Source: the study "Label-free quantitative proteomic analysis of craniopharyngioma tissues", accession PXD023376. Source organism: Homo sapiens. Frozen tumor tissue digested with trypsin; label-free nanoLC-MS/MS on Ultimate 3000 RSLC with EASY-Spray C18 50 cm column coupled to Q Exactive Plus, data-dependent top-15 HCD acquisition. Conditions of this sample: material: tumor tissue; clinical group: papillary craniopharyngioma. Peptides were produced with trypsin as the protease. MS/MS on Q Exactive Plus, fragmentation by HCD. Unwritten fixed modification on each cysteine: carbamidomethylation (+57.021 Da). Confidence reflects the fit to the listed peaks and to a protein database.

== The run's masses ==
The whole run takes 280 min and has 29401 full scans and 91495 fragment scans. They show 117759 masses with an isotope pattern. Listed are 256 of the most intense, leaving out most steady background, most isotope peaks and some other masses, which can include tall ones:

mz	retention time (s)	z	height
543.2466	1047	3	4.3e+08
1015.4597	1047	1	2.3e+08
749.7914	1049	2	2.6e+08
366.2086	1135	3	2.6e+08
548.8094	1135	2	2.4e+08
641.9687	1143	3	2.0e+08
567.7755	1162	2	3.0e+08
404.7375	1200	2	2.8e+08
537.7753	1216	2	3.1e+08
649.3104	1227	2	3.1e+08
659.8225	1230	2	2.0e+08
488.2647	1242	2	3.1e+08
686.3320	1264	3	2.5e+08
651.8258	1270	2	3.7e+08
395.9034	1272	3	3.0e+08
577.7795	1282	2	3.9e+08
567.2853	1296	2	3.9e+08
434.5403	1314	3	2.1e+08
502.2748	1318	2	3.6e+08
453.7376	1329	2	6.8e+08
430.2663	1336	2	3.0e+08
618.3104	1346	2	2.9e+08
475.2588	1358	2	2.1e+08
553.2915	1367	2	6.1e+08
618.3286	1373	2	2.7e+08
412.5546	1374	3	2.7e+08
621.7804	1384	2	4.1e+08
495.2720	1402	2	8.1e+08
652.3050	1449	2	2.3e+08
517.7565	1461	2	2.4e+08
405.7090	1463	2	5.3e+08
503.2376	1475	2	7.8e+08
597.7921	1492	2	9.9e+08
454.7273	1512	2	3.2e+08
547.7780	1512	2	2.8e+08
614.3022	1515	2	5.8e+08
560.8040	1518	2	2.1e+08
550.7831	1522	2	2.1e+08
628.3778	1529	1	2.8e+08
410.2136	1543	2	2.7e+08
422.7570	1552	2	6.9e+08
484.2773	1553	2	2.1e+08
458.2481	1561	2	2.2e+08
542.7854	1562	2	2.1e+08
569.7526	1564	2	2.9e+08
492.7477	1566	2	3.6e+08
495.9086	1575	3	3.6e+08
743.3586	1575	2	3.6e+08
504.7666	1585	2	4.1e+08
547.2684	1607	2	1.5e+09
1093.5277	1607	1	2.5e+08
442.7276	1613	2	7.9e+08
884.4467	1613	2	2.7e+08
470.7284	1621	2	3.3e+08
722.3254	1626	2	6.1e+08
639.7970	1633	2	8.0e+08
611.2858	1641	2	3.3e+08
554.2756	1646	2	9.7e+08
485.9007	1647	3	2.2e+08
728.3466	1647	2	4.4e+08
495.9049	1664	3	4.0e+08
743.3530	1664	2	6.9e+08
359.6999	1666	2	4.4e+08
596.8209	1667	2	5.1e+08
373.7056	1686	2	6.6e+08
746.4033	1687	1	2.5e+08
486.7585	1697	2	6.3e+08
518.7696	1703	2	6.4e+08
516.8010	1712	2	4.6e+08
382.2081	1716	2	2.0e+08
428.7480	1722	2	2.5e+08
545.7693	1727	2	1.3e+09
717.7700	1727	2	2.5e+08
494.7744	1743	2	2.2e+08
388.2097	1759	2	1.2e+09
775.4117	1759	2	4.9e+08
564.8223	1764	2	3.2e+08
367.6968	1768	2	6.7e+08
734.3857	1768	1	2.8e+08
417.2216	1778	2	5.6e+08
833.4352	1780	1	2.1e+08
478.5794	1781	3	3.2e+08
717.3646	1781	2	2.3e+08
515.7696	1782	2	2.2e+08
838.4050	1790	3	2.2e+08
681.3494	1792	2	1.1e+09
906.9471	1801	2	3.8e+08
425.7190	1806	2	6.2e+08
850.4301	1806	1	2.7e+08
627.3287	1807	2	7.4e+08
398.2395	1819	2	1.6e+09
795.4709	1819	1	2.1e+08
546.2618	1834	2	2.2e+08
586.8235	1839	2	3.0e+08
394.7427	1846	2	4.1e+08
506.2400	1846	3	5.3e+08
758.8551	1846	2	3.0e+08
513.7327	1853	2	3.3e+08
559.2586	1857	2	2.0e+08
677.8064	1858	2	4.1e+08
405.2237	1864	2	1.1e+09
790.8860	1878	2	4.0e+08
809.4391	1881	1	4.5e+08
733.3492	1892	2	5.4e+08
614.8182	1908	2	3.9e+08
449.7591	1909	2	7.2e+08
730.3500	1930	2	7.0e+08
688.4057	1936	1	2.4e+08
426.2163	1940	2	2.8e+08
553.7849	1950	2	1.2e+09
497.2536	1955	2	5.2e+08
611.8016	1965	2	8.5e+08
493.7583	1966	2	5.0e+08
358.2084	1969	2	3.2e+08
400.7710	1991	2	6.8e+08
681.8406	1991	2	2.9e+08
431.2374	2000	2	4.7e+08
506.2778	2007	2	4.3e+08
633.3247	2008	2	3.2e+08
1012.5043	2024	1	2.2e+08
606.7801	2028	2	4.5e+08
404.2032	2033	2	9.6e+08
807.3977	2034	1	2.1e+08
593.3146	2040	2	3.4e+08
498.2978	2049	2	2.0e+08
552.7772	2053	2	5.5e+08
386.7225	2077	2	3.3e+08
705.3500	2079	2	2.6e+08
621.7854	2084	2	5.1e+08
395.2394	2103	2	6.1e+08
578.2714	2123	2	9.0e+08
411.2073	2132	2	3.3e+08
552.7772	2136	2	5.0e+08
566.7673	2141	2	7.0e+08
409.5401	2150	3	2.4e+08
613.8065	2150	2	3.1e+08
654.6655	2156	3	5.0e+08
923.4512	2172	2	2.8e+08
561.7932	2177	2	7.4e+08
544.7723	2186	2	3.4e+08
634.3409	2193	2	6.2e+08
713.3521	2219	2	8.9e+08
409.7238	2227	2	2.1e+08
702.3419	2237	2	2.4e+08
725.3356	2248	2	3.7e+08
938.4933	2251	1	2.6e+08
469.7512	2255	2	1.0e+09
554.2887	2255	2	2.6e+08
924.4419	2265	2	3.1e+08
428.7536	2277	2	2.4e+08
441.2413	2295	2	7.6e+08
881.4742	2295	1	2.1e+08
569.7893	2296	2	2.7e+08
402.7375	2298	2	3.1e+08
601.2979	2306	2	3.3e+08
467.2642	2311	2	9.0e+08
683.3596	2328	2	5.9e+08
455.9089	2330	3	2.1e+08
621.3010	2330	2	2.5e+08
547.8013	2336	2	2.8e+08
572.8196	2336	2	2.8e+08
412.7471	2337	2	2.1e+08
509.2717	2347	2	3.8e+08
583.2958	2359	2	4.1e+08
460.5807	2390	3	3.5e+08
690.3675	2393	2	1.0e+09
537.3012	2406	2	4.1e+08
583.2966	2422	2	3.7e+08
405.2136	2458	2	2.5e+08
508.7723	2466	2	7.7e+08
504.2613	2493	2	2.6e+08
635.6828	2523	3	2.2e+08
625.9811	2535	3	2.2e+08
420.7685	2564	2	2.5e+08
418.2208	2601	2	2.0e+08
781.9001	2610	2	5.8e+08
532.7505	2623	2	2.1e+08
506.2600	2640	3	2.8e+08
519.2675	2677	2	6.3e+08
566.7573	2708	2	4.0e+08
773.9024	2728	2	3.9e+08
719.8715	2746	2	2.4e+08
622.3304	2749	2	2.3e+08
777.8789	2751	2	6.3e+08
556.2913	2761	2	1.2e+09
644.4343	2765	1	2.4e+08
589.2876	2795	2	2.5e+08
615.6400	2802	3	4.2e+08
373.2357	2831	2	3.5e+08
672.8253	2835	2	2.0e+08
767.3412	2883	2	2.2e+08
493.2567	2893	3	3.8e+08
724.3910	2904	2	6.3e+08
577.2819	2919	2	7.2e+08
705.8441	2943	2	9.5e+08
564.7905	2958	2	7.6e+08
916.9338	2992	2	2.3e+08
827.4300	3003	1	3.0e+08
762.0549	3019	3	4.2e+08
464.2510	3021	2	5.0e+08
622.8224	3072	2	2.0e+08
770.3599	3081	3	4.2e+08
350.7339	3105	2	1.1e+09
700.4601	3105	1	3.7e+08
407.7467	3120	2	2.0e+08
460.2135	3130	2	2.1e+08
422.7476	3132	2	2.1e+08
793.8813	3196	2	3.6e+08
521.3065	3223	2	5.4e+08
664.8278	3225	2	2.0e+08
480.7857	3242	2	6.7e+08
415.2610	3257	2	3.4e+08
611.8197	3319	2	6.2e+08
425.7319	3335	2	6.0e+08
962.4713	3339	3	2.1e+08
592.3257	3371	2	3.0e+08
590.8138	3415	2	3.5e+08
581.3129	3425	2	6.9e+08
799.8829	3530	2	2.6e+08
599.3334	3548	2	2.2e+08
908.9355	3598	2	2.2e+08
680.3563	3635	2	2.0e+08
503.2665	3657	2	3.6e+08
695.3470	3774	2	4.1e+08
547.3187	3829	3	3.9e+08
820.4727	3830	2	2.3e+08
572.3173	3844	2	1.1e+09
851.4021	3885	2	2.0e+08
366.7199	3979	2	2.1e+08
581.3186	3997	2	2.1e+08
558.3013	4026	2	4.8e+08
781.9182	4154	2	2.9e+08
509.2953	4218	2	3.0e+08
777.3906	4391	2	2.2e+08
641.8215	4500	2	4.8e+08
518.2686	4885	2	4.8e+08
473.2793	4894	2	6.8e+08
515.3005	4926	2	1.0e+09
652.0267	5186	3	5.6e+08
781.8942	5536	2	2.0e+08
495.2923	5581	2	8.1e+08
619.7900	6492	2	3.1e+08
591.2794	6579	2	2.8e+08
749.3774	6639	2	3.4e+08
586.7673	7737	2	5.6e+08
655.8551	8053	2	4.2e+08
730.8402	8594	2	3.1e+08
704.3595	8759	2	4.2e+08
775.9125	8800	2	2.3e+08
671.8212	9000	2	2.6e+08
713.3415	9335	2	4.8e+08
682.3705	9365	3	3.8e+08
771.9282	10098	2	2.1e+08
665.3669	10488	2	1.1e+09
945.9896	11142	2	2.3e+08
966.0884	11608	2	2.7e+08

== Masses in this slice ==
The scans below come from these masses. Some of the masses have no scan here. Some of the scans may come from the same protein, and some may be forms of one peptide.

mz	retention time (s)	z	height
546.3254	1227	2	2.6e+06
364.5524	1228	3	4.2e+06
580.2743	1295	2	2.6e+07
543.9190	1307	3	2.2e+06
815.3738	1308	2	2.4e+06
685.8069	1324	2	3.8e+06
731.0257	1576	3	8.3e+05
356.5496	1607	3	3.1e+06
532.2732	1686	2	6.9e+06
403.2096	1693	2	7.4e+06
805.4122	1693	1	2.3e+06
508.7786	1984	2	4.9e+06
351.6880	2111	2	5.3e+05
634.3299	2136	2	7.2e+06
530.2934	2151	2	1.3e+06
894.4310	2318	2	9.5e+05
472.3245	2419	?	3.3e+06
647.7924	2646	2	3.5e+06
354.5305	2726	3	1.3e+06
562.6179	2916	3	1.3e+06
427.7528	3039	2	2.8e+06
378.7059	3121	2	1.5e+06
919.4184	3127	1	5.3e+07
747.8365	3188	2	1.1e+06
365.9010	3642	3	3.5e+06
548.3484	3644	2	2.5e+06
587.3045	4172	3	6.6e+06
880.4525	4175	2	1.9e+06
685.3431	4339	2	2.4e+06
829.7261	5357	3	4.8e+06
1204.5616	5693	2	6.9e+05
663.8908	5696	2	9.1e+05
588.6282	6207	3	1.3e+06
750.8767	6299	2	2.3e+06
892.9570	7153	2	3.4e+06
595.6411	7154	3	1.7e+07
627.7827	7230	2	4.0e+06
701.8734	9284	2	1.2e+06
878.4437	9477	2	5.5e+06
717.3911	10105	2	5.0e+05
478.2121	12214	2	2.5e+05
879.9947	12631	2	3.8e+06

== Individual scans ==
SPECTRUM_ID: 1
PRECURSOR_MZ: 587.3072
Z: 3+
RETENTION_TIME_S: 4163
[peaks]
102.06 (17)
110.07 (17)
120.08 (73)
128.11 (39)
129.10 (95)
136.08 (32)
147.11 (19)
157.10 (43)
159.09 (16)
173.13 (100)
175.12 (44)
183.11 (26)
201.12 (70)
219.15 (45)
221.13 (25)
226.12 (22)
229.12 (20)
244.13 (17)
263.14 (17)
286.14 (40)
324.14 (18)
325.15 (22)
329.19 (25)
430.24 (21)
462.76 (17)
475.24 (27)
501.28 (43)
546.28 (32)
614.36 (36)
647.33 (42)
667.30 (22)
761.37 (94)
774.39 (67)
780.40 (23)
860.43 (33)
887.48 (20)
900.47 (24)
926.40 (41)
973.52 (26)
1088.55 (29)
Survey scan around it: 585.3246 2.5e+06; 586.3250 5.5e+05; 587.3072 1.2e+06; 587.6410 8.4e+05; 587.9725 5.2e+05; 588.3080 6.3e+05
Best hit: VTVEDKDLVNTANWR
Confidence in the match: 0.90
Protein: Desmocollin-2 (DSC2, Q02487)
Peak annotations: 173.13 -> a2 | 761.37 -> y6 | 201.12 -> b2 | 175.12 -> y1 | 647.33 -> y5 | 860.43 -> y7 | 546.28 -> y4 | 1088.55 -> y9 | 475.24 -> y3 | 183.11 -> b2-H2O | 973.52 -> y8 | 900.47 -> b8 | 780.40 -> y13(2+) | 229.12 -> internal VE | 102.06 -> Imm-E | 244.13 -> internal DK | 159.09 -> Imm-W

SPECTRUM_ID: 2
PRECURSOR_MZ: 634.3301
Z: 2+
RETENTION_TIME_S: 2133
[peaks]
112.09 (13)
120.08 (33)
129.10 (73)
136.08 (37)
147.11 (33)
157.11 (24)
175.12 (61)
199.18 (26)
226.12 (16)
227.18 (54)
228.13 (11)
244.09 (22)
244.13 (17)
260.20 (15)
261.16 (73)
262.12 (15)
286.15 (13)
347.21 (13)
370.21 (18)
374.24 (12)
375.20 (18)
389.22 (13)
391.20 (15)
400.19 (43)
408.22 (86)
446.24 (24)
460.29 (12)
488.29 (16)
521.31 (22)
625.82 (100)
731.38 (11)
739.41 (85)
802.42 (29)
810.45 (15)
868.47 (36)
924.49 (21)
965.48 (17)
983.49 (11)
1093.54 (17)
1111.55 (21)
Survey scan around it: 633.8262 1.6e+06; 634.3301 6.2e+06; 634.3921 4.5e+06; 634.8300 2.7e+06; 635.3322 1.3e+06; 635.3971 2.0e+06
Best hit: RGADLGNSPPQR
Confidence in the match: 0.60
Runners-up: RGALDGNSPPQR, 0.15; something unlisted, 0.25
Peak annotations for the first candidate: 625.82 -> p-NH3(2+) | 175.12 -> y1 | 400.19 -> b4 | 868.47 -> y8 | 157.11 -> y1-H2O | 244.09 -> internal GAD | 1111.55 -> y11 | 1093.54 -> b11 | 965.48 -> b10 | 112.09 -> Imm-R-NH3 | 286.15 -> y2-NH3 | 983.49 -> y9

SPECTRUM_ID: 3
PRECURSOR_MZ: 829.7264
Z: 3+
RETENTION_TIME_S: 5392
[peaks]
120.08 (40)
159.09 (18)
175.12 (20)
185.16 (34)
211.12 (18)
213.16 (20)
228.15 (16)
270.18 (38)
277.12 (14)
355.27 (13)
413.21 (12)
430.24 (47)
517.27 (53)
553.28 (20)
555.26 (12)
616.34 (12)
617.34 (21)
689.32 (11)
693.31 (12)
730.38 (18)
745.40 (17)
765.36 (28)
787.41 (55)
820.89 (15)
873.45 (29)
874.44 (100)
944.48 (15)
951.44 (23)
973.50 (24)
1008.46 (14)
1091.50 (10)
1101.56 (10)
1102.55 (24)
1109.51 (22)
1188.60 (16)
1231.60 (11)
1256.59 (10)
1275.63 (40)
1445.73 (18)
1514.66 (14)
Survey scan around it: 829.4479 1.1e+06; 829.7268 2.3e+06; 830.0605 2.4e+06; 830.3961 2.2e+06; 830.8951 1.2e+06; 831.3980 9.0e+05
Best hit: HDNSQGQDFREQLAEGCRLAR
Confidence in the match: 0.20
Runners-up: KQCDVLVEEFEEVIEDWYR with an M+1 precursor, 0.20; something unlisted, 0.60
Peak annotations for the first candidate: 120.08 -> Imm-F | 1109.51 -> y19-NH3(2+) | 175.12 -> y1 | 228.15 -> y2-H2O | 944.48 -> y16-H2O(2+)

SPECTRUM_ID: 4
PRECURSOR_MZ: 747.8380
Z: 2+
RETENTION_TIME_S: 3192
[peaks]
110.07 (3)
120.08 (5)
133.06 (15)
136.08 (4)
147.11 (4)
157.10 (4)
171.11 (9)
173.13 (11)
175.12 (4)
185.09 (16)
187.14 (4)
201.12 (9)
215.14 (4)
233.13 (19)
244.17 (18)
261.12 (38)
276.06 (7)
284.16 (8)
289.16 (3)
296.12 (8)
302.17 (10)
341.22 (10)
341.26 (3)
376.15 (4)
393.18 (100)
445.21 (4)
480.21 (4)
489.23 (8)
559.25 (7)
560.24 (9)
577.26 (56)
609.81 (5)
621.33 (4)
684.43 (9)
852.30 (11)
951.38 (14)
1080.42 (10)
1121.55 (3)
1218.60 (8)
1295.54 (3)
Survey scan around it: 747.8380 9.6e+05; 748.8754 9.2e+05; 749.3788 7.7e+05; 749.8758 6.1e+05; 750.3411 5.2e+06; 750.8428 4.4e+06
Best hit: SLTLEVCQCDNR
Confidence in the match: 0.99
Protein: Desmoglein-3 (DSG3, P32926)
Peak annotations: 951.38 -> y7 | 173.13 -> a2 | 1080.42 -> y8 | 302.17 -> b3 | 201.12 -> b2 | 284.16 -> b3-H2O | 175.12 -> y1 | 289.16 -> y2

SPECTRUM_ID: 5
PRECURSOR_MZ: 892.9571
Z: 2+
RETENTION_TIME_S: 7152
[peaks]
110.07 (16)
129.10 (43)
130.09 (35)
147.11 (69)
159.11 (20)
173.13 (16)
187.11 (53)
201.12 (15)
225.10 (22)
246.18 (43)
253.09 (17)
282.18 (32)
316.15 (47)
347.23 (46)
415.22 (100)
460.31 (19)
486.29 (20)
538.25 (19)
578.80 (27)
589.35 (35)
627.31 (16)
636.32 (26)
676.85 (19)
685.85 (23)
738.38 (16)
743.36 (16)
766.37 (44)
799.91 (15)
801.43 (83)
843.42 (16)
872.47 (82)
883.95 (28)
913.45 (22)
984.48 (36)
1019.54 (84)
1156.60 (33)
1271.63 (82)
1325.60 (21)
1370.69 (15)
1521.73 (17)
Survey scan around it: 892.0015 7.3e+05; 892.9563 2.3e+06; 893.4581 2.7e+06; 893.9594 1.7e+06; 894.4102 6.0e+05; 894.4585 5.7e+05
Best hit: VSLDVN(+0.98)HFAPDELTVK
Confidence in the match: 0.99
Protein: Heat shock protein beta-1 (HSPB1, P04792)
Peak annotations: 415.22 -> b4 | 1019.54 -> y9 | 801.43 -> y7 | 872.47 -> y8 | 1271.63 -> y11 | 147.11 -> y1 | 187.11 -> b2 | 316.15 -> internal SLD | 347.23 -> y3 | 766.37 -> b7 | 246.18 -> y2 | 129.10 -> y1-H2O | 984.48 -> b9 | 589.35 -> y5 | 130.09 -> y1-NH3 | 1156.60 -> y10 | 282.18 -> b3-H2O | 883.95 -> p-H2O(2+) | 578.80 -> y10(2+) | 636.32 -> y11(2+) | 685.85 -> y12(2+) | 225.10 -> internal N(+0.98)H-CO | 913.45 -> b8 | 1325.60 -> b12 | 159.11 -> a2 | 460.31 -> y4 | 676.85 -> y12-H2O(2+) | 1521.73 -> b14-H2O | 253.09 -> internal N(+0.98)H | 738.38 -> a7 | 843.42 -> y15(2+) | 110.07 -> Imm-H | 627.31 -> y11-H2O(2+) | 173.13 -> internal SL-CO | 743.36 -> y13(2+) | 201.12 -> internal SL | 1370.69 -> y12 | 799.91 -> y14(2+)

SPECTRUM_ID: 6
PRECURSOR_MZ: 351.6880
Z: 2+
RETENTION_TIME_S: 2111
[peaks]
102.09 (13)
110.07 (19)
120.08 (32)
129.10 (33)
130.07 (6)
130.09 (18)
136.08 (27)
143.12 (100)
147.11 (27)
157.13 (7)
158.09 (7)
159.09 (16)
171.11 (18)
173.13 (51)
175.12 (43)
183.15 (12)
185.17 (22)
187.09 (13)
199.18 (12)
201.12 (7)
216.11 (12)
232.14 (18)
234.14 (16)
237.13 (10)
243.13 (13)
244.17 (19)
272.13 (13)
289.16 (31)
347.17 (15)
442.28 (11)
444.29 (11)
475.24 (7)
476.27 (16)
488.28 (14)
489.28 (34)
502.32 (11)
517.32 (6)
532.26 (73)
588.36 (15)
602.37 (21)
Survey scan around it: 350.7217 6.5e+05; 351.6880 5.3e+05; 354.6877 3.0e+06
Best hit: GLGWGGR
Confidence in the match: 0.99
Protein: Alpha-1,3/1,6-mannosyltransferase ALG2 (ALG2, Q9H553) (or a close relative)
Peak annotations: 143.12 -> a2 | 532.26 -> y5 | 175.12 -> y1 | 289.16 -> y3 | 232.14 -> y2 | 171.11 -> b2 | 159.09 -> Imm-W | 272.13 -> y3-NH3 | 158.09 -> y1-NH3 | 475.24 -> y4

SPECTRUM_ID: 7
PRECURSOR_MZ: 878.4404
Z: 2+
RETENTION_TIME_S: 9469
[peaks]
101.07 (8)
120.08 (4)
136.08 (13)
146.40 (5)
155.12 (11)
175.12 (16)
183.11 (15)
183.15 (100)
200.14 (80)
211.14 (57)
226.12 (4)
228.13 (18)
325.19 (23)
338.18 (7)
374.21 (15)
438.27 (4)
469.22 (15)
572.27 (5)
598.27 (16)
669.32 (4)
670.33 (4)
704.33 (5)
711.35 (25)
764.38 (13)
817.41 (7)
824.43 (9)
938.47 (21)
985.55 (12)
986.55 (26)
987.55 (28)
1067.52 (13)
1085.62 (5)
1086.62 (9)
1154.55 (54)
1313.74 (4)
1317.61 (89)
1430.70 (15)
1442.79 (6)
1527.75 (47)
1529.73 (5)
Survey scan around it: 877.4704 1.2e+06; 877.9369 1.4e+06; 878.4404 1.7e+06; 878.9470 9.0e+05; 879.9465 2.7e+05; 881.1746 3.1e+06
Best hit: no reliable match

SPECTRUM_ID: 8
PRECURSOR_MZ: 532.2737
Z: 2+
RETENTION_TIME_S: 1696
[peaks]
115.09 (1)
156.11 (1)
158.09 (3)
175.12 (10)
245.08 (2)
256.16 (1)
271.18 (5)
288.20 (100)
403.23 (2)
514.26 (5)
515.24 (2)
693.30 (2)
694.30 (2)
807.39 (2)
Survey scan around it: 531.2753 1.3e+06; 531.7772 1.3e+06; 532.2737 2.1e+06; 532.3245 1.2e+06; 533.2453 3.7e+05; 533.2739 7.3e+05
Best hit: TLFSPDDLR
Confidence in the match: 0.90
Protein: NACHT, LRR and PYD domains-containing protein 1 (NLRP1, Q9C000)
Peak annotations: 288.20 -> y2 | 175.12 -> y1 | 271.18 -> y2-NH3 | 158.09 -> y1-NH3 | 403.23 -> y3

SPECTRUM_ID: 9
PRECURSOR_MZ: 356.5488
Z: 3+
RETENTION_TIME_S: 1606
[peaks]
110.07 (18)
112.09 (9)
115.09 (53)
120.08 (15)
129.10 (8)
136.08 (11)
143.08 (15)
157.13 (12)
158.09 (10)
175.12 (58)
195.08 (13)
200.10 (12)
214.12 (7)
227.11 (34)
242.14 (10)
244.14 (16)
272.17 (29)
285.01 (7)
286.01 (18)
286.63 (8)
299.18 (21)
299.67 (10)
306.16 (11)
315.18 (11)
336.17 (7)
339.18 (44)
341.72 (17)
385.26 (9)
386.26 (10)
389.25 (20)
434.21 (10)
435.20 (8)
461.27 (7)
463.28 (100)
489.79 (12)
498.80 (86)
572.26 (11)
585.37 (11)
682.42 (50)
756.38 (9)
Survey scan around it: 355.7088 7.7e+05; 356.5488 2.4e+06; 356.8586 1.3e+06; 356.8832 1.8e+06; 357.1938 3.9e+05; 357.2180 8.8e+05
Best hit: AASRPPVTLR
Confidence in the match: 0.99
Protein: Poly(rC)-binding protein 1 (PCBP1, Q15365) (or a close relative)
Peak annotations: 463.28 -> y8(2+) | 498.80 -> y9(2+) | 175.12 -> y1 | 115.09 -> a2 | 682.42 -> y6 | 389.25 -> y3 | 341.72 -> y6(2+) | 244.14 -> internal SR | 143.08 -> b2 | 489.79 -> y9-H2O(2+) | 315.18 -> internal ASR | 585.37 -> y5 | 242.14 -> b5(2+) | 158.09 -> y1-NH3 | 112.09 -> Imm-R-NH3

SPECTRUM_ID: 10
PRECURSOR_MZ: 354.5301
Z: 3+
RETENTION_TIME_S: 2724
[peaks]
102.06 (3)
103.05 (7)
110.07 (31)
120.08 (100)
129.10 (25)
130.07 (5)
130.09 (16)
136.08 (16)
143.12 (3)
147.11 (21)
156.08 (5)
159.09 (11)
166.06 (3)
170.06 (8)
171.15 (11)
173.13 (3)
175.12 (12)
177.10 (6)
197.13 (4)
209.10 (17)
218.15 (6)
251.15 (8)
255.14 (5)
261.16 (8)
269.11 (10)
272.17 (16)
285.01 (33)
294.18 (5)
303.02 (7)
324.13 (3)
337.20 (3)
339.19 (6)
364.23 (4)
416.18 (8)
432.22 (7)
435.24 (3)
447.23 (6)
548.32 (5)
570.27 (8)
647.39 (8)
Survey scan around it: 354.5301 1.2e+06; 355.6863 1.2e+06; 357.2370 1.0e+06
Best hit: VVADHFVFK
Confidence in the match: 0.99
Protein: DGAT1/2-independent enzyme synthesizing storage lipids (TMEM68, Q96MH6)
Peak annotations: 120.08 -> Imm-F | 110.07 -> Imm-H | 129.10 -> y1-H2O | 147.11 -> y1 | 130.09 -> y1-NH3 | 171.15 -> a2 | 432.22 -> y7(2+) | 339.19 -> y5(2+) | 294.18 -> y2 | 197.13 -> y3(2+) | 324.13 -> internal ADH
Another precursor seems to contribute: FMHVLYPR, charge 3, m/z 354.86; its peaks: 175.12 -> y1 | 272.17 -> y2 | 416.18 -> b3 | 435.24 -> y3 | 548.32 -> y4 | 647.39 -> y5

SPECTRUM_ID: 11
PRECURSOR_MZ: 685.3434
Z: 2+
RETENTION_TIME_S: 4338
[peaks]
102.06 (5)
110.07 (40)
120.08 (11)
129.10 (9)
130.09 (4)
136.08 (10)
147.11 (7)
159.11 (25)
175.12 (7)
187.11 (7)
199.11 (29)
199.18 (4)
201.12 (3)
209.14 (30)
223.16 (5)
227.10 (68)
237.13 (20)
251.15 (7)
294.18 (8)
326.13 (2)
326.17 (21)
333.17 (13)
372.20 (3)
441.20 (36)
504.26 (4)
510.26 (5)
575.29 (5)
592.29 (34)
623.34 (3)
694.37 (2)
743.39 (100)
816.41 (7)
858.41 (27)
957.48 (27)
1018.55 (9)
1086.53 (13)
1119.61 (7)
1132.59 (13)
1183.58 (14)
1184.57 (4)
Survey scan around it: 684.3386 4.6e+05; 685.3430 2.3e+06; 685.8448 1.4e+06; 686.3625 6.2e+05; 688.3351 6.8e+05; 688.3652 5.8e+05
Best hit: SVPEVDPAATMPR
Confidence in the match: 0.99
Protein: TOM1-like protein 2 (TOM1L2, Q6ZVM7)
Peak annotations: 743.39 -> y7 | 227.10 -> internal PE | 441.20 -> internal PEVD | 592.29 -> y11(2+) | 199.11 -> internal PE-CO | 957.48 -> y9 | 858.41 -> y8 | 159.11 -> a2 | 326.17 -> internal VPE | 1183.58 -> y11 | 1086.53 -> y10 | 175.12 -> y1 | 187.11 -> b2 | 575.29 -> y5 | 102.06 -> Imm-E | 504.26 -> y4 | 372.20 -> y7(2+)

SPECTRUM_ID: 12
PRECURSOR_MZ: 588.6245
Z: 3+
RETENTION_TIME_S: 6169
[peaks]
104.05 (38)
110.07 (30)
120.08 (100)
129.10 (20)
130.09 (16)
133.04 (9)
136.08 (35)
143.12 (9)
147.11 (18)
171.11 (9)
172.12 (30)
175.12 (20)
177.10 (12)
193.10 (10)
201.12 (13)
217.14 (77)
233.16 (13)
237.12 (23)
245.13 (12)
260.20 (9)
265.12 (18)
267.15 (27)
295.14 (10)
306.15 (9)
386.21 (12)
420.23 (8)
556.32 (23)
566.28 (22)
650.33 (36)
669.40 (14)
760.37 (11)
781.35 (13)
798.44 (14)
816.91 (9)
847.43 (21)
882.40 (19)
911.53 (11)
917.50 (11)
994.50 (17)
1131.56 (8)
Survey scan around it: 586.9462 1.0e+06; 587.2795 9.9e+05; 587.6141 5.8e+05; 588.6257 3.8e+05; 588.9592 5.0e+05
Best hit: MLGYPAHFGQLECLK
Confidence in the match: 0.99
Protein: AP-1 complex subunit gamma-1 (AP1G1, O43747)
Peak annotations: 120.08 -> Imm-F | 217.14 -> a2 | 104.05 -> Imm-M | 650.33 -> y11(2+) | 136.08 -> Imm-Y | 110.07 -> Imm-H | 566.28 -> y9(2+) | 847.43 -> y7 | 129.10 -> y1-H2O | 147.11 -> y1 | 994.50 -> y8 | 130.09 -> y1-NH3 | 245.13 -> b2 | 760.37 -> y13(2+) | 143.12 -> internal LG-CO | 171.11 -> internal LG | 306.15 -> internal PAH | 816.91 -> y14(2+) | 260.20 -> y2 | 133.04 -> Imm-C(cam) | 420.23 -> y3 | 1131.56 -> y9

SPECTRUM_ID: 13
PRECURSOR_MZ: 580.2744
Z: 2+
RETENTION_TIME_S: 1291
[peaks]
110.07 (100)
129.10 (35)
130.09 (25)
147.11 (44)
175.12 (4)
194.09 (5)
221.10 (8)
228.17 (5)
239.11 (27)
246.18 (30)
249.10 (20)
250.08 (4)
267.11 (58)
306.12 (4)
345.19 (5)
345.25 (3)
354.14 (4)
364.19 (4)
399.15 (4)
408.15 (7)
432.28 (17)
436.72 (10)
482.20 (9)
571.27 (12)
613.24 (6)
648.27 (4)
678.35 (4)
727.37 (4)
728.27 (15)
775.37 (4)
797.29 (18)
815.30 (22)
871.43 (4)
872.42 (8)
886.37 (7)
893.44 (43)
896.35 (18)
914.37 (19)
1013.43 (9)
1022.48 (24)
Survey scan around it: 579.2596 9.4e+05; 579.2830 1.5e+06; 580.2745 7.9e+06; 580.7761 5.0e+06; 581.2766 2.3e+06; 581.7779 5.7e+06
Best hit: HESQMDSVVK
Confidence in the match: 0.99
Protein: Receptor expression-enhancing protein 5 (REEP5, Q00765)
Peak annotations: 110.07 -> Imm-H | 267.11 -> b2 | 147.11 -> y1 | 893.44 -> y8 | 129.10 -> y1-H2O | 246.18 -> y2 | 239.11 -> a2 | 130.09 -> y1-NH3 | 1022.48 -> y9 | 815.30 -> b7 | 249.10 -> b2-H2O | 914.37 -> b8 | 896.35 -> b8-H2O | 797.29 -> b7-H2O | 432.28 -> y4 | 728.27 -> b6 | 571.27 -> p-H2O(2+) | 482.20 -> b4 | 1013.43 -> b9 | 886.37 -> a8 | 408.15 -> b7(2+) | 613.24 -> b5 | 228.17 -> y2-H2O | 678.35 -> y6 | 354.14 -> b3 | 399.15 -> b7-H2O(2+) | 345.25 -> y3

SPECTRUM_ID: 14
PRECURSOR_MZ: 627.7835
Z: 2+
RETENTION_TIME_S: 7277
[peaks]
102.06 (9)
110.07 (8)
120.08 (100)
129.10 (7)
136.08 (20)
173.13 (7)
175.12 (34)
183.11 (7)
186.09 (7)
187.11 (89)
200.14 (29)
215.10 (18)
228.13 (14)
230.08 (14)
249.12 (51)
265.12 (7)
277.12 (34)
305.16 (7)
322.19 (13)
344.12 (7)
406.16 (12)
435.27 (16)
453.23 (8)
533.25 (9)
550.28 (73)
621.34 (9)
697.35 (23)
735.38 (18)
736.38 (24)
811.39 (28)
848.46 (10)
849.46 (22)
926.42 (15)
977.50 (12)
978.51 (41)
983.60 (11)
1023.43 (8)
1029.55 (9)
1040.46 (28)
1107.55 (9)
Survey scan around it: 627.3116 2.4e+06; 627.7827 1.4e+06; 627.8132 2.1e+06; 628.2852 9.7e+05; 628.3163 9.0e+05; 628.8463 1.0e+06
Best hit: DVNDNFPMFR
Confidence in the match: 0.99
Protein: Desmoglein-3 (DSG3, P32926)
Peak annotations: 120.08 -> Imm-F | 187.11 -> a2 | 550.28 -> y4 | 175.12 -> y1 | 811.39 -> y6 | 1040.46 -> y8 | 697.35 -> y5 | 215.10 -> b2 | 926.42 -> y7 | 230.08 -> internal ND | 322.19 -> y2 | 533.25 -> y4-NH3 | 1023.43 -> y8-NH3 | 453.23 -> y3 | 344.12 -> internal NDN | 305.16 -> y2-NH3
Another precursor seems to contribute: FEELNADLFR, charge 2, m/z 627.31; its peaks: 277.12 -> b2 | 406.16 -> b3 | 435.27 -> y3 | 621.34 -> y5 | 735.38 -> y6 | 848.46 -> y7 | 977.50 -> y8

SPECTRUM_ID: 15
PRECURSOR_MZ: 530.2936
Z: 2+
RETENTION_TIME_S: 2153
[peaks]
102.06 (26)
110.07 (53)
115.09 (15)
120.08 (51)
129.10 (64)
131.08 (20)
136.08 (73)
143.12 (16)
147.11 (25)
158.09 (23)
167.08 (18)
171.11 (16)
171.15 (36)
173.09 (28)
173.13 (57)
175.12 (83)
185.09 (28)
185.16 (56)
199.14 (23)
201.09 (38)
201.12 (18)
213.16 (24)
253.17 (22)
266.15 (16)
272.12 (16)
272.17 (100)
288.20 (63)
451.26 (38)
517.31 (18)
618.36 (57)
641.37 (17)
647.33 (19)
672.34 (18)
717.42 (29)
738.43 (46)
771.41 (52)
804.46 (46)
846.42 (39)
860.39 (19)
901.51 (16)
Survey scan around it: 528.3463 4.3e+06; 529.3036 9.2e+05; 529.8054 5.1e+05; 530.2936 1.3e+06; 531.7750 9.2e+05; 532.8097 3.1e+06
Best hit: SAPSVTSAALR
Confidence in the match: 0.99
Protein: Aflatoxin B1 aldehyde reductase member 2 (AKR7A2, O43488)
Peak annotations: 175.12 -> y1 | 288.20 -> y2 | 618.36 -> y6 | 804.46 -> y8 | 451.26 -> y9(2+) | 717.42 -> y7 | 158.09 -> y1-NH3 | 131.08 -> a2 | 517.31 -> y5 | 901.51 -> y9

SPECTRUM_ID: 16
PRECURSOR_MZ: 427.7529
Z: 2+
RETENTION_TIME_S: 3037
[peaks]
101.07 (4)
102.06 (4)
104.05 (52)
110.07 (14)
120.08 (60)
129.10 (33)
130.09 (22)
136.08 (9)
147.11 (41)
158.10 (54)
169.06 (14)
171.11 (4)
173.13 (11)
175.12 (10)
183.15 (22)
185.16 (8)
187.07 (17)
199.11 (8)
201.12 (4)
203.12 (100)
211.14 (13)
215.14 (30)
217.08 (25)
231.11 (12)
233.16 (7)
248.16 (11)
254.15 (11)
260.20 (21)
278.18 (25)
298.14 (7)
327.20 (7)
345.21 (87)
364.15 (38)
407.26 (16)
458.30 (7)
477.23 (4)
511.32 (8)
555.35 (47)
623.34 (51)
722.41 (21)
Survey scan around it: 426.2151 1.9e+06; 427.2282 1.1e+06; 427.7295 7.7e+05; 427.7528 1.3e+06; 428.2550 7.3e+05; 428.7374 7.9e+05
Best hit: EGIPLPTK
Confidence in the match: 0.99
Protein: Large ribosomal subunit protein uL11m (MRPL11, Q9Y3B7)
Peak annotations: 345.21 -> y3 | 555.35 -> y5 | 147.11 -> y1 | 129.10 -> y1-H2O | 278.18 -> y5(2+) | 130.09 -> y1-NH3 | 187.07 -> b2 | 169.06 -> b2-H2O | 248.16 -> y2 | 458.30 -> y4 | 327.20 -> y3-H2O | 102.06 -> a1

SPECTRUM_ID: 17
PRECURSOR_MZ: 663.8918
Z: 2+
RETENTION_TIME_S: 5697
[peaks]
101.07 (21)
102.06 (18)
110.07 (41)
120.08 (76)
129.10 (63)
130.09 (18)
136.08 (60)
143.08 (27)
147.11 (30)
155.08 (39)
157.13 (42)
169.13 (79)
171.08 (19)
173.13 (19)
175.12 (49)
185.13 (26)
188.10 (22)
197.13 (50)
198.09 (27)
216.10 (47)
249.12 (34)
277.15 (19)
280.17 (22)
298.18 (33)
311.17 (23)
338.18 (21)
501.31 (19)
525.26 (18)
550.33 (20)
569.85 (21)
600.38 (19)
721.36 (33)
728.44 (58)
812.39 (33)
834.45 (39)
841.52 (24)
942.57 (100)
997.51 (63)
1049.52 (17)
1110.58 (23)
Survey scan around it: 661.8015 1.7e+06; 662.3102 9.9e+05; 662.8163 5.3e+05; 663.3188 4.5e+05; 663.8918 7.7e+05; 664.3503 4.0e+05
Best hit: STPVTIQVINVR
Confidence in the match: 0.99
Protein: Desmoglein-3 (DSG3, P32926)
Peak annotations: 942.57 -> y8 | 728.44 -> y6 | 175.12 -> y1 | 298.18 -> internal TPV | 841.52 -> y7 | 280.17 -> internal TPV-H2O | 101.07 -> Imm-Q | 569.85 -> y10(2+) | 501.31 -> y4 | 171.08 -> b2-H2O | 600.38 -> y5

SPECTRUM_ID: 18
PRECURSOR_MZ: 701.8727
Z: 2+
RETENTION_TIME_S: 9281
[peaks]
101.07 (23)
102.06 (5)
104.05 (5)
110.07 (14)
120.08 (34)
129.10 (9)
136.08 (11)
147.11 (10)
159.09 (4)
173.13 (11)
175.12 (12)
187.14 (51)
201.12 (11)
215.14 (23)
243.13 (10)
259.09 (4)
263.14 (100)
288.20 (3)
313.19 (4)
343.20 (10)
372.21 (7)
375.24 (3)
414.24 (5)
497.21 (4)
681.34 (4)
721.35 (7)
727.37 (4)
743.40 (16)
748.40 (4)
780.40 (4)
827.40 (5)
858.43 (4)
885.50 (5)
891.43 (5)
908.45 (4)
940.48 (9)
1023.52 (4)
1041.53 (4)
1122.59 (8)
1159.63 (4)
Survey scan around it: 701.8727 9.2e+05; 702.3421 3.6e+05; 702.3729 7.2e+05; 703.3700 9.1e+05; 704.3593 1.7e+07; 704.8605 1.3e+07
Best hit: TLQALEFHTVPF
Confidence in the match: 0.99
Protein: Galectin-3-binding protein (LGALS3BP, Q08380)
Peak annotations: 263.14 -> y2 | 187.14 -> a2 | 120.08 -> Imm-F | 101.07 -> Imm-Q | 215.14 -> b2 | 110.07 -> Imm-H | 201.12 -> internal TV | 173.13 -> internal TV-CO | 343.20 -> b3 | 243.13 -> internal LE | 940.48 -> b8 | 1122.59 -> b10-H2O | 102.06 -> Imm-E | 414.24 -> b4 | 1041.53 -> b9 | 1023.52 -> b9-H2O | 313.19 -> internal LQA

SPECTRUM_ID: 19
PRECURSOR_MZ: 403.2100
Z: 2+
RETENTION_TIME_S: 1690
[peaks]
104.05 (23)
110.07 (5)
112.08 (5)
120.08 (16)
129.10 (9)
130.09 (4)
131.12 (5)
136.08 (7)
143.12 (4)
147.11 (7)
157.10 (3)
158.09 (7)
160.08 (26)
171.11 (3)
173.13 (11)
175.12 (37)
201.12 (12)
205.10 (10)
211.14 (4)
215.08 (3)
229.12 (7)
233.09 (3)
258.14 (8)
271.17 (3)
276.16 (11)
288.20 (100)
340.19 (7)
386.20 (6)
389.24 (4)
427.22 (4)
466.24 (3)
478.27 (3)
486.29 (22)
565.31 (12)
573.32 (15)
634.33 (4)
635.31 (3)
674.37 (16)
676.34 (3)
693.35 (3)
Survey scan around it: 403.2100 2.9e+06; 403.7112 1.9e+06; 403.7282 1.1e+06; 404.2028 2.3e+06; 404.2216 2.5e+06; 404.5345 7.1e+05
Best hit: MTSPLEK
Confidence in the match: 0.99
Protein: NAD-dependent malic enzyme, mitochondrial (ME2, P23368)
Peak annotations: 104.05 -> Imm-M | 486.29 -> y4 | 674.37 -> y6 | 573.32 -> y5 | 276.16 -> y2 | 205.10 -> a2 | 129.10 -> y1-H2O | 258.14 -> y2-H2O | 147.11 -> y1 | 340.19 -> internal PLE | 130.09 -> y1-NH3 | 389.24 -> y3 | 427.22 -> internal SPLE | 215.08 -> b2-H2O | 233.09 -> b2

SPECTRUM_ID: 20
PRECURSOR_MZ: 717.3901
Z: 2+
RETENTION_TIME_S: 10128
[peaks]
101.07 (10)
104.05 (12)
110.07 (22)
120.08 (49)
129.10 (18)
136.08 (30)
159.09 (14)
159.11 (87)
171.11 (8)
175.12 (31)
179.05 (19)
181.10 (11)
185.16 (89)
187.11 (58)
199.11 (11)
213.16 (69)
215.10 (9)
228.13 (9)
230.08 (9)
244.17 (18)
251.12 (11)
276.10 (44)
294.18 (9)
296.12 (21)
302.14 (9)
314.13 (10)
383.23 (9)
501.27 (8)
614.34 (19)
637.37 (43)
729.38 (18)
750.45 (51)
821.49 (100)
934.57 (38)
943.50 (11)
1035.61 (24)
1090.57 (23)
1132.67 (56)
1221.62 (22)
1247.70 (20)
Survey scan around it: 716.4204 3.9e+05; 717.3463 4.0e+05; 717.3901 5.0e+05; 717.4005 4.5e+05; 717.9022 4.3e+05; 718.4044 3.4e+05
Best hit: IVMFTIDIGEAPK
Confidence in the match: 0.99
Protein: Transmembrane emp24 domain-containing protein 2 (TMED2, Q15363)
Peak annotations: 185.16 -> a2 | 213.16 -> b2 | 120.08 -> Imm-F | 1090.57 -> y10 | 1221.62 -> y11 | 614.34 -> y6 | 129.10 -> y1-H2O | 244.17 -> y2 | 729.38 -> y7 | 104.05 -> Imm-M | 943.50 -> y9 | 501.27 -> y5

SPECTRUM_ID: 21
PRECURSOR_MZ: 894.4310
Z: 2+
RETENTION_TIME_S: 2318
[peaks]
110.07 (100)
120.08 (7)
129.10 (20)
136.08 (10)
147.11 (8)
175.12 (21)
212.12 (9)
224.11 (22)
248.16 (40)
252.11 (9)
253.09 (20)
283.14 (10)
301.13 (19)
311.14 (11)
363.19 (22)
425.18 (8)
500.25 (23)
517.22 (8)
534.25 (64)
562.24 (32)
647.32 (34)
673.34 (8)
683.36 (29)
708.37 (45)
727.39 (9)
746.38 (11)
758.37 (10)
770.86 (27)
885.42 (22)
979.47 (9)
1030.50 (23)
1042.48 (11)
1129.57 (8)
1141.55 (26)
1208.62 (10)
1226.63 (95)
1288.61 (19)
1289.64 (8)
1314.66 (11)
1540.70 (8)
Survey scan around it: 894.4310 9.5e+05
Best hit: FYNHPVHFVFHDTK
Confidence in the match: 0.90
Protein: Metal transporter CNNM4 (CNNM4, Q6P4Q7)
Peak annotations: 110.07 -> Imm-H | 1226.63 -> y10 | 534.25 -> a4 | 248.16 -> y2 | 647.32 -> y5 | 562.24 -> b4 | 770.86 -> b12(2+) | 1141.55 -> b9 | 1030.50 -> y8 | 500.25 -> y4 | 224.11 -> internal NH-CO | 885.42 -> p-H2O(2+) | 363.19 -> y3 | 253.09 -> internal HD | 129.10 -> y1-H2O | 1288.61 -> b10 | 311.14 -> b2 | 1042.48 -> b8 | 746.38 -> y6 | 758.37 -> b6 | 283.14 -> a2 | 1208.62 -> y10-H2O | 136.08 -> Imm-Y | 727.39 -> internal PVHFVF | 252.11 -> internal NH | 1129.57 -> y9 | 673.34 -> y11-H2O(2+) | 425.18 -> b3 | 147.11 -> y1 | 1540.70 -> b12 | 120.08 -> Imm-F

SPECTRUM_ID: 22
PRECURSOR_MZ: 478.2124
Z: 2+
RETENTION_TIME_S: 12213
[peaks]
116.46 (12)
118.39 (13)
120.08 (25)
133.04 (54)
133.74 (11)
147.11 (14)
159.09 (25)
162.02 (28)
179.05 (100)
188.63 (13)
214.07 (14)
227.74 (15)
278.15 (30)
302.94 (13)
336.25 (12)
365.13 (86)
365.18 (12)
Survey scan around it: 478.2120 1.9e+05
Best hit: unknown

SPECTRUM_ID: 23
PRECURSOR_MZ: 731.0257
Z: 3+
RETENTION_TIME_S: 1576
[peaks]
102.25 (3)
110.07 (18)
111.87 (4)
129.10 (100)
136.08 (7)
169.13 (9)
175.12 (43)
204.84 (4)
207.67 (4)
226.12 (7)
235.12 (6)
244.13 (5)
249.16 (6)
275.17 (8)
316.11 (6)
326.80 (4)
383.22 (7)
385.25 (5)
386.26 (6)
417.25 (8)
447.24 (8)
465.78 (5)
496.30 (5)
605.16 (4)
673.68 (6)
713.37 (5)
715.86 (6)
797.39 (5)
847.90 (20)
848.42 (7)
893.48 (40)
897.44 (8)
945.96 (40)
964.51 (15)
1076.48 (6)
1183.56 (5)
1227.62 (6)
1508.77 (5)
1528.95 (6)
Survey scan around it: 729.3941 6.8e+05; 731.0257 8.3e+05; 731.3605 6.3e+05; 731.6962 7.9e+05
Best hit: GDKPVTYEEAHAPHYIAHR
Confidence in the match: 0.99
Protein: Small ribosomal subunit protein uS3m (MRPS24, Q96EL2)
Peak annotations: 175.12 -> y1 | 945.96 -> y16(2+) | 893.48 -> y7 | 847.90 -> y14(2+) | 110.07 -> Imm-H | 964.51 -> y8 | 447.24 -> y7(2+) | 897.44 -> y15(2+) | 383.22 -> y3 | 136.08 -> Imm-Y | 715.86 -> y12(2+) | 673.68 -> y17(3+) | 235.12 -> internal PH | 496.30 -> y4 | 797.39 -> y13(2+) | 244.13 -> internal DK

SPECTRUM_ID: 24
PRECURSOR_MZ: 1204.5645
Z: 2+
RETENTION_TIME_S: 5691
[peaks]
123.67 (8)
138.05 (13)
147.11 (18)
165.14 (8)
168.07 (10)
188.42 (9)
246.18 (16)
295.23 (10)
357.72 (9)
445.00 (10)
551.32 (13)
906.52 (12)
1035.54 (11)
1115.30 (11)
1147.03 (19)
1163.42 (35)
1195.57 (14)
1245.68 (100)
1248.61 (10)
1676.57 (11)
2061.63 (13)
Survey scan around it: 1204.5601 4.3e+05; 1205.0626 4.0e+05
Best hit: DSGYGIESCGHPIEVQQTGFVK
Confidence in the match: 0.90
Protein: Desmoglein-3 (DSG3, P32926)
Peak annotations: 1245.68 -> y11 | 1163.42 -> b11 | 1147.03 -> y21(2+) | 147.11 -> y1 | 246.18 -> y2 | 1195.57 -> p-H2O(2+) | 551.32 -> y5 | 906.52 -> y8 | 1035.54 -> y9

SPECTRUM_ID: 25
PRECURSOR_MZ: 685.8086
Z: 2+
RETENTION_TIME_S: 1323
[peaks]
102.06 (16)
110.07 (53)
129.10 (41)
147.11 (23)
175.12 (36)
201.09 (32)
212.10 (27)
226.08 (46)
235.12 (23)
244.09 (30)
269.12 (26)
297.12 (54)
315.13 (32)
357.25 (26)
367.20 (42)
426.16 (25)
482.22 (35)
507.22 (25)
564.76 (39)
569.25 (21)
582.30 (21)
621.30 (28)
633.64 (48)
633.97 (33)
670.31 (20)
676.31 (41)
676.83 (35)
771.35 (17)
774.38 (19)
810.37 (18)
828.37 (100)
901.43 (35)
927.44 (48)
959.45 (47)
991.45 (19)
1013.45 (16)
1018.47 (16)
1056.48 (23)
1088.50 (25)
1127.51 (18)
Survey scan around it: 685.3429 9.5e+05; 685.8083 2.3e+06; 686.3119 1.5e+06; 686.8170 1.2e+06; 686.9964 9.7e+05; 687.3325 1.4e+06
Best hit: ENAEVGTTSN(+0.98)GYK
Confidence in the match: 0.99
Protein: Desmocollin-2 (DSC2, Q02487)
Peak annotations: 828.37 -> y8 | 297.12 -> b3-H2O | 927.44 -> y9 | 226.08 -> b2-H2O | 367.20 -> y3 | 129.10 -> y1-H2O | 482.22 -> y4 | 201.09 -> internal AE | 315.13 -> b3 | 244.09 -> b2 | 426.16 -> b4-H2O | 1056.48 -> y10 | 147.11 -> y1 | 569.25 -> y5 | 670.31 -> y6 | 1127.51 -> y11 | 810.37 -> y8-H2O | 771.35 -> y7 | 102.06 -> a1

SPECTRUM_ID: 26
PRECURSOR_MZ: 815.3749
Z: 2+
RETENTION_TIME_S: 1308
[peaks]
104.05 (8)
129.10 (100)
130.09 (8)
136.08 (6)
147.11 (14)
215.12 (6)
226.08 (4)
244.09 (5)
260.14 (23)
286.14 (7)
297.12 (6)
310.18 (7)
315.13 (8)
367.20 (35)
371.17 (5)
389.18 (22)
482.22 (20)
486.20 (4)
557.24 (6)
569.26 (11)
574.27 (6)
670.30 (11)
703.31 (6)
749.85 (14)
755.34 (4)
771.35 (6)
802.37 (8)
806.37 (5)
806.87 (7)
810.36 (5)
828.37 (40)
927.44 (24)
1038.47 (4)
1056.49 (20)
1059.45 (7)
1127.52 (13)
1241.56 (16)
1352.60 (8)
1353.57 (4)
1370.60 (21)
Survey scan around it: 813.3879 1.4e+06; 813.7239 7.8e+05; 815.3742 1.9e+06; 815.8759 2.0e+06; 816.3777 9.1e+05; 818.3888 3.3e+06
Against scan 25, the neutral mass is about 259.13 Da heavier. Shared peaks include that scan's y4, y5, y6, y7, y8, y9, y10 and y11. Moved by the same mass: scan 25's b3 to 574.27 (b5 here).
Best hit: MKENAEVGTTSN(+0.98)GYK
Confidence in the match: 0.99
Protein: Desmocollin-2 (DSC2, Q02487)
Peak annotations: 129.10 -> y1-H2O | 828.37 -> y8 | 367.20 -> y3 | 927.44 -> y9 | 260.14 -> b2 | 389.18 -> b3 | 1370.60 -> y13 | 482.22 -> y4 | 1056.49 -> y10 | 1241.56 -> y12 | 147.11 -> y1 | 749.85 -> y14(2+) | 1127.52 -> y11 | 670.30 -> y6 | 569.26 -> y5 | 104.05 -> Imm-M | 1352.60 -> y13-H2O | 315.13 -> internal ENA | 802.37 -> b7 | 130.09 -> y1-NH3 | 286.14 -> internal EVG | 310.18 -> y2 | 806.87 -> p-NH3(2+) | 703.31 -> b6 | 297.12 -> internal ENA-H2O | 136.08 -> Imm-Y | 574.27 -> b5 | 771.35 -> y7 | 557.24 -> b5-NH3 | 806.37 -> p-H2O(2+) | 810.36 -> y8-H2O | 244.09 -> internal EN | 371.17 -> b3-H2O | 1353.57 -> y13-NH3 | 226.08 -> internal EN-H2O | 1038.47 -> y10-H2O | 486.20 -> b4-NH3

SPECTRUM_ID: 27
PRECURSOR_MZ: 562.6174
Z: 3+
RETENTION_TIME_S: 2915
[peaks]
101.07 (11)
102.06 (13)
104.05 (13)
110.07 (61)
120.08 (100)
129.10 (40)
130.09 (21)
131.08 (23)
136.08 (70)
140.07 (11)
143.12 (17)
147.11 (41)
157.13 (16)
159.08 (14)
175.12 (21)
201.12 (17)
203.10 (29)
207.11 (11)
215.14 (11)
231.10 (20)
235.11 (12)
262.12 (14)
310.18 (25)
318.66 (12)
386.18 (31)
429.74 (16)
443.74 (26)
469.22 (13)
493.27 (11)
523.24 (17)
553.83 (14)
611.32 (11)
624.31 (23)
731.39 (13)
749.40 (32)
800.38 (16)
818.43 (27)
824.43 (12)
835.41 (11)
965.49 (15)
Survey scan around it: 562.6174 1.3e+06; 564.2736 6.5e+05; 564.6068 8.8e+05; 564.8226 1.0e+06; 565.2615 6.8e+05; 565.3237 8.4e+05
Best hit: N(+0.98)RNHLLHVFDEYK
Confidence in the match: 0.60
Runners-up: NRN(+0.98)HLLHVFDEYK, 0.40
Protein: Annexin A4 (ANXA4, P09525)
Peak annotations for the first candidate: 120.08 -> Imm-F | 136.08 -> Imm-Y | 110.07 -> Imm-H | 147.11 -> y1 | 129.10 -> y1-H2O | 749.40 -> b6 | 386.18 -> b3 | 443.74 -> b7(2+) | 310.18 -> y2 | 624.31 -> b10(2+) | 130.09 -> y1-NH3 | 523.24 -> b4 | 800.38 -> y6 | 262.12 -> b4(2+) | 731.39 -> b6-H2O | 102.06 -> Imm-E | 469.22 -> y7(2+) | 318.66 -> b5(2+) | 493.27 -> b8(2+)

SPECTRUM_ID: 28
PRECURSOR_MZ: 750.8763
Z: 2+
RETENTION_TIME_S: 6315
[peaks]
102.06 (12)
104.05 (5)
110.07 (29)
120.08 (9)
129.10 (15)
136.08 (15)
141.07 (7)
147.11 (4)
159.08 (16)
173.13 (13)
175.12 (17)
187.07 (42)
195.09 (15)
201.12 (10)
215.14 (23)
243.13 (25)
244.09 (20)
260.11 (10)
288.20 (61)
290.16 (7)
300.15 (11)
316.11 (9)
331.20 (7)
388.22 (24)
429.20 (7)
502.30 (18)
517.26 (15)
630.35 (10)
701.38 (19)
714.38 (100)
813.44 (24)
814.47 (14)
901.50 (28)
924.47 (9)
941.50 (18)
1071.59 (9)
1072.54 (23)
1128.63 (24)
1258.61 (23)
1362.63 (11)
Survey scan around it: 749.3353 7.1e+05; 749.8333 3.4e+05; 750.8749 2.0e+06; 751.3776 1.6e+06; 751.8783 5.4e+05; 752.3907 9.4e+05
Best hit: DAGEGGLSLAIEGPSK
Confidence in the match: 0.90
Protein: Filamin-A (FLNA, P21333)
Peak annotations: 187.07 -> b2 | 901.50 -> y9 | 1128.63 -> y12 | 388.22 -> y4 | 244.09 -> b3 | 701.38 -> y7 | 159.08 -> a2 | 129.10 -> y1-H2O | 517.26 -> y5 | 814.47 -> y8 | 102.06 -> Imm-E | 300.15 -> internal IEG | 630.35 -> y6 | 1071.59 -> y11 | 331.20 -> y3 | 147.11 -> y1

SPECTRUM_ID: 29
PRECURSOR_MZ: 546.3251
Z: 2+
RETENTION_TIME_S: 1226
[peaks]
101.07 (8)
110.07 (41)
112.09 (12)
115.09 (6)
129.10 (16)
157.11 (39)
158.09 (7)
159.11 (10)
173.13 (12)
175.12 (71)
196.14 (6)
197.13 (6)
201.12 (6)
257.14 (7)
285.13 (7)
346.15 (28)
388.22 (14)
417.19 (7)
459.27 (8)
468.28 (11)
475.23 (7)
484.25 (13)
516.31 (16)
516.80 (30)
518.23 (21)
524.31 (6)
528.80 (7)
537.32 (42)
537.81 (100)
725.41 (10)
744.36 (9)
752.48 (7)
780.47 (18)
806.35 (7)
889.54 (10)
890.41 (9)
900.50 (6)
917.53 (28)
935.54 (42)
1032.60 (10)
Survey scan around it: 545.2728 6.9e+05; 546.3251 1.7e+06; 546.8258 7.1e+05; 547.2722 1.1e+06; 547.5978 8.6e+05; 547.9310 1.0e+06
Best hit: RPIATAGLHR
Confidence in the match: 0.90
Protein: NADH dehydrogenase [ubiquinone] 1 subunit C2 (NDUFC2, O95298) (or a close relative)
Peak annotations: 537.81 -> p-NH3(2+) | 175.12 -> y1 | 537.32 -> p-H2O(2+) | 935.54 -> y9 | 110.07 -> Imm-H | 157.11 -> y1-H2O | 917.53 -> b9 | 780.47 -> b8 | 112.09 -> Imm-R-NH3 | 468.28 -> y9(2+) | 725.41 -> y7 | 459.27 -> b9(2+) | 752.48 -> a8 | 158.09 -> y1-NH3 | 900.50 -> b9-NH3

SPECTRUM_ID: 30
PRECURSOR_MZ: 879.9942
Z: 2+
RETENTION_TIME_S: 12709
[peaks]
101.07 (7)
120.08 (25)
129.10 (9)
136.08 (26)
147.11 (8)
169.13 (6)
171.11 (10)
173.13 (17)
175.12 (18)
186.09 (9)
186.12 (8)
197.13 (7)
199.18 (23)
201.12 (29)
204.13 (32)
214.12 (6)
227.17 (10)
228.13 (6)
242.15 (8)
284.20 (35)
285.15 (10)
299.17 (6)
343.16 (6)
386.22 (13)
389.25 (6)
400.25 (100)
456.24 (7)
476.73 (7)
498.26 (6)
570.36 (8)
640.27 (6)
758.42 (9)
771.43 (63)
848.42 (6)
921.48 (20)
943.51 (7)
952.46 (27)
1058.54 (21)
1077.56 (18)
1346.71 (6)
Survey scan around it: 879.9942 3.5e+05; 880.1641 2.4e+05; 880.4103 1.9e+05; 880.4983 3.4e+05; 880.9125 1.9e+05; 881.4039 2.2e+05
Best hit: ILGLGDLGVYGMGIPVGK
Confidence in the match: 0.99
Protein: NAD-dependent malic enzyme, mitochondrial (ME2, P23368)
Peak annotations: 400.25 -> y4 | 284.20 -> b3 | 204.13 -> y2 | 136.08 -> Imm-Y | 199.18 -> a2 | 921.48 -> y9 | 1077.56 -> y11 | 227.17 -> b2 | 171.11 -> internal LG | 129.10 -> y1-H2O | 758.42 -> y8 | 186.12 -> y2-H2O | 570.36 -> y6 | 147.11 -> y1 | 197.13 -> internal PV | 228.13 -> internal GLG | 169.13 -> internal PV-CO | 343.16 -> internal GLGD

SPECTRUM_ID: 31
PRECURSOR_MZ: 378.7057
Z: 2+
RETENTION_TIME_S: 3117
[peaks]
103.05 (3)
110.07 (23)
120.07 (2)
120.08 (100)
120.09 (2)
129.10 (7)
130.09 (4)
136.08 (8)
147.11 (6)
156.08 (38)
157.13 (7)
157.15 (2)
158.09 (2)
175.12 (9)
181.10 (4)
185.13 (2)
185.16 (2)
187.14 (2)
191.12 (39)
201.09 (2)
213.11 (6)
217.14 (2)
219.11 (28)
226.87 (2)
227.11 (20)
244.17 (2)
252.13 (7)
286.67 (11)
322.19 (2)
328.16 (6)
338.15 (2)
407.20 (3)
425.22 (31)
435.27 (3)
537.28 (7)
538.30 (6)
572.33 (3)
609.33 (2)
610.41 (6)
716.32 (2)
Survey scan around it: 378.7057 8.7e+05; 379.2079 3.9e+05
Best hit: FALPTAH
Confidence in the match: 0.99
Protein: NADH-cytochrome b5 reductase 1 (CYB5R1, Q9UHQ9)
Peak annotations: 120.08 -> Imm-F | 191.12 -> a2 | 156.08 -> y1 | 425.22 -> y4 | 219.11 -> b2 | 110.07 -> Imm-H | 227.11 -> y2 | 157.13 -> internal AL-CO | 328.16 -> y3 | 538.30 -> y5 | 213.11 -> y4(2+) | 407.20 -> y4-H2O | 185.13 -> internal AL | 609.33 -> y6

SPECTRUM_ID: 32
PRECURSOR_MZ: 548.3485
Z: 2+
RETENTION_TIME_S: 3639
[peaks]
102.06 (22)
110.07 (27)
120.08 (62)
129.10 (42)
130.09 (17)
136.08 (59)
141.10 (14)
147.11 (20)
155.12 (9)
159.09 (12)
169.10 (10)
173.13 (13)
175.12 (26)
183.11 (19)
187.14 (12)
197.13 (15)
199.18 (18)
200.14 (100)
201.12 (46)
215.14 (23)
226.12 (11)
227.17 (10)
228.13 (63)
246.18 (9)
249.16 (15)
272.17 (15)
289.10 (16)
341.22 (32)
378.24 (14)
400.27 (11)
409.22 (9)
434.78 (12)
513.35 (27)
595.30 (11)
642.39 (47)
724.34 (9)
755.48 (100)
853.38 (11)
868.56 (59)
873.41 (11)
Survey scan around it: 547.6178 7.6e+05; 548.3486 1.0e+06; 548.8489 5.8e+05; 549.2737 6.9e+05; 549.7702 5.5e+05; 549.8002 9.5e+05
Best hit: NLILELKPR
Confidence in the match: 0.99
Protein: Unconventional myosin-Va (MYO5A, Q9Y4I1)
Peak annotations: 755.48 -> y6 | 200.14 -> a2 | 228.13 -> b2 | 868.56 -> y7 | 642.39 -> y5 | 341.22 -> b3 | 513.35 -> y4 | 175.12 -> y1 | 102.06 -> Imm-E | 199.18 -> internal LI-CO | 272.17 -> y2 | 378.24 -> y6(2+) | 434.78 -> y7(2+) | 400.27 -> y3 | 227.17 -> internal LI

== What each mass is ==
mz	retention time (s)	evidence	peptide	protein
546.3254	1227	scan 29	RPIATAGLHR	NDUFC2 (or a close relative)
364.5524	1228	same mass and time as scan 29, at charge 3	RPIATAGLHR	NDUFC2 (or a close relative)
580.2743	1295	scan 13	HESQMDSVVK	REEP5
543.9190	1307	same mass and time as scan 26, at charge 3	MKENAEVGTTSN(+0.98)GYK	DSC2
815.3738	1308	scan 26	MKENAEVGTTSN(+0.98)GYK	DSC2
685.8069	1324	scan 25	ENAEVGTTSN(+0.98)GYK	DSC2
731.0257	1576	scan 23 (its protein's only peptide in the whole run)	GDKPVTYEEAHAPHYIAHR	MRPS24 (rests on one peptide)
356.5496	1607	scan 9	AASRPPVTLR	PCBP1 (or a close relative)
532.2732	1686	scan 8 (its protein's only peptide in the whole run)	TLFSPDDLR	NLRP1 (rests on one peptide)
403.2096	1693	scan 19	MTSPLEK	ME2
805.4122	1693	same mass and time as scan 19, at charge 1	MTSPLEK	ME2
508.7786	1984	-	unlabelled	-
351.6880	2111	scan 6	GLGWGGR	ALG2 (or a close relative)
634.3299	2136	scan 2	RGADLGNSPPQR (uncertain)	-
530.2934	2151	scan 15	SAPSVTSAALR	AKR7A2
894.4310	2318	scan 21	FYNHPVHFVFHDTK	CNNM4
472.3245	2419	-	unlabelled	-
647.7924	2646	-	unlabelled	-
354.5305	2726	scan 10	VVADHFVFK	TMEM68
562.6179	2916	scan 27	N(+0.98)RNHLLHVFDEYK (site uncertain)	ANXA4
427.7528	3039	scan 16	EGIPLPTK	MRPL11
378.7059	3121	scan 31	FALPTAH	CYB5R1
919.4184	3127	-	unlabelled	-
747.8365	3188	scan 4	SLTLEVCQCDNR	DSG3
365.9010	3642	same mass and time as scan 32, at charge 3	NLILELKPR	MYO5A
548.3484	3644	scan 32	NLILELKPR	MYO5A
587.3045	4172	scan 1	VTVEDKDLVNTANWR	DSC2
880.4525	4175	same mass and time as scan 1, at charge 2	VTVEDKDLVNTANWR	DSC2
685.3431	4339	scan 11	SVPEVDPAATMPR	TOM1L2
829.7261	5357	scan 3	HDNSQGQDFREQLAEGCRLAR (only a guess)	-
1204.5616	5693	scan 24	DSGYGIESCGHPIEVQQTGFVK	DSG3
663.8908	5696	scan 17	STPVTIQVINVR	DSG3
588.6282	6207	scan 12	MLGYPAHFGQLECLK	AP1G1
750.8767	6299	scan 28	DAGEGGLSLAIEGPSK	FLNA
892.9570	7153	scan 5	VSLDVN(+0.98)HFAPDELTVK	HSPB1
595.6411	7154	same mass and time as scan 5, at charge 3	VSLDVN(+0.98)HFAPDELTVK	HSPB1
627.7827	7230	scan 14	DVNDNFPMFR	DSG3
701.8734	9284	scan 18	TLQALEFHTVPF	LGALS3BP
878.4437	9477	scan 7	unlabelled	-
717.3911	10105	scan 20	IVMFTIDIGEAPK	TMED2
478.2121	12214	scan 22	unlabelled	-
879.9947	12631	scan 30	ILGLGDLGVYGMGIPVGK	ME2

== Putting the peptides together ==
- Scans 1, 25 and 26: 3 peptides of Desmocollin-2 (DSC2, Q02487). These scans cover residues 376-390 and 480-494 of its 901 residues.
- Scans 4, 14, 17 and 24: 4 peptides of Desmoglein-3 (DSG3, P32926). These scans cover residues 259-268, 367-378, 581-592 and 876-897 of its 999 residues.
- Scans 19 and 30: 2 peptides of NAD-dependent malic enzyme, mitochondrial (ME2, P23368). These scans cover residues 75-81 and 166-183 of its 584 residues.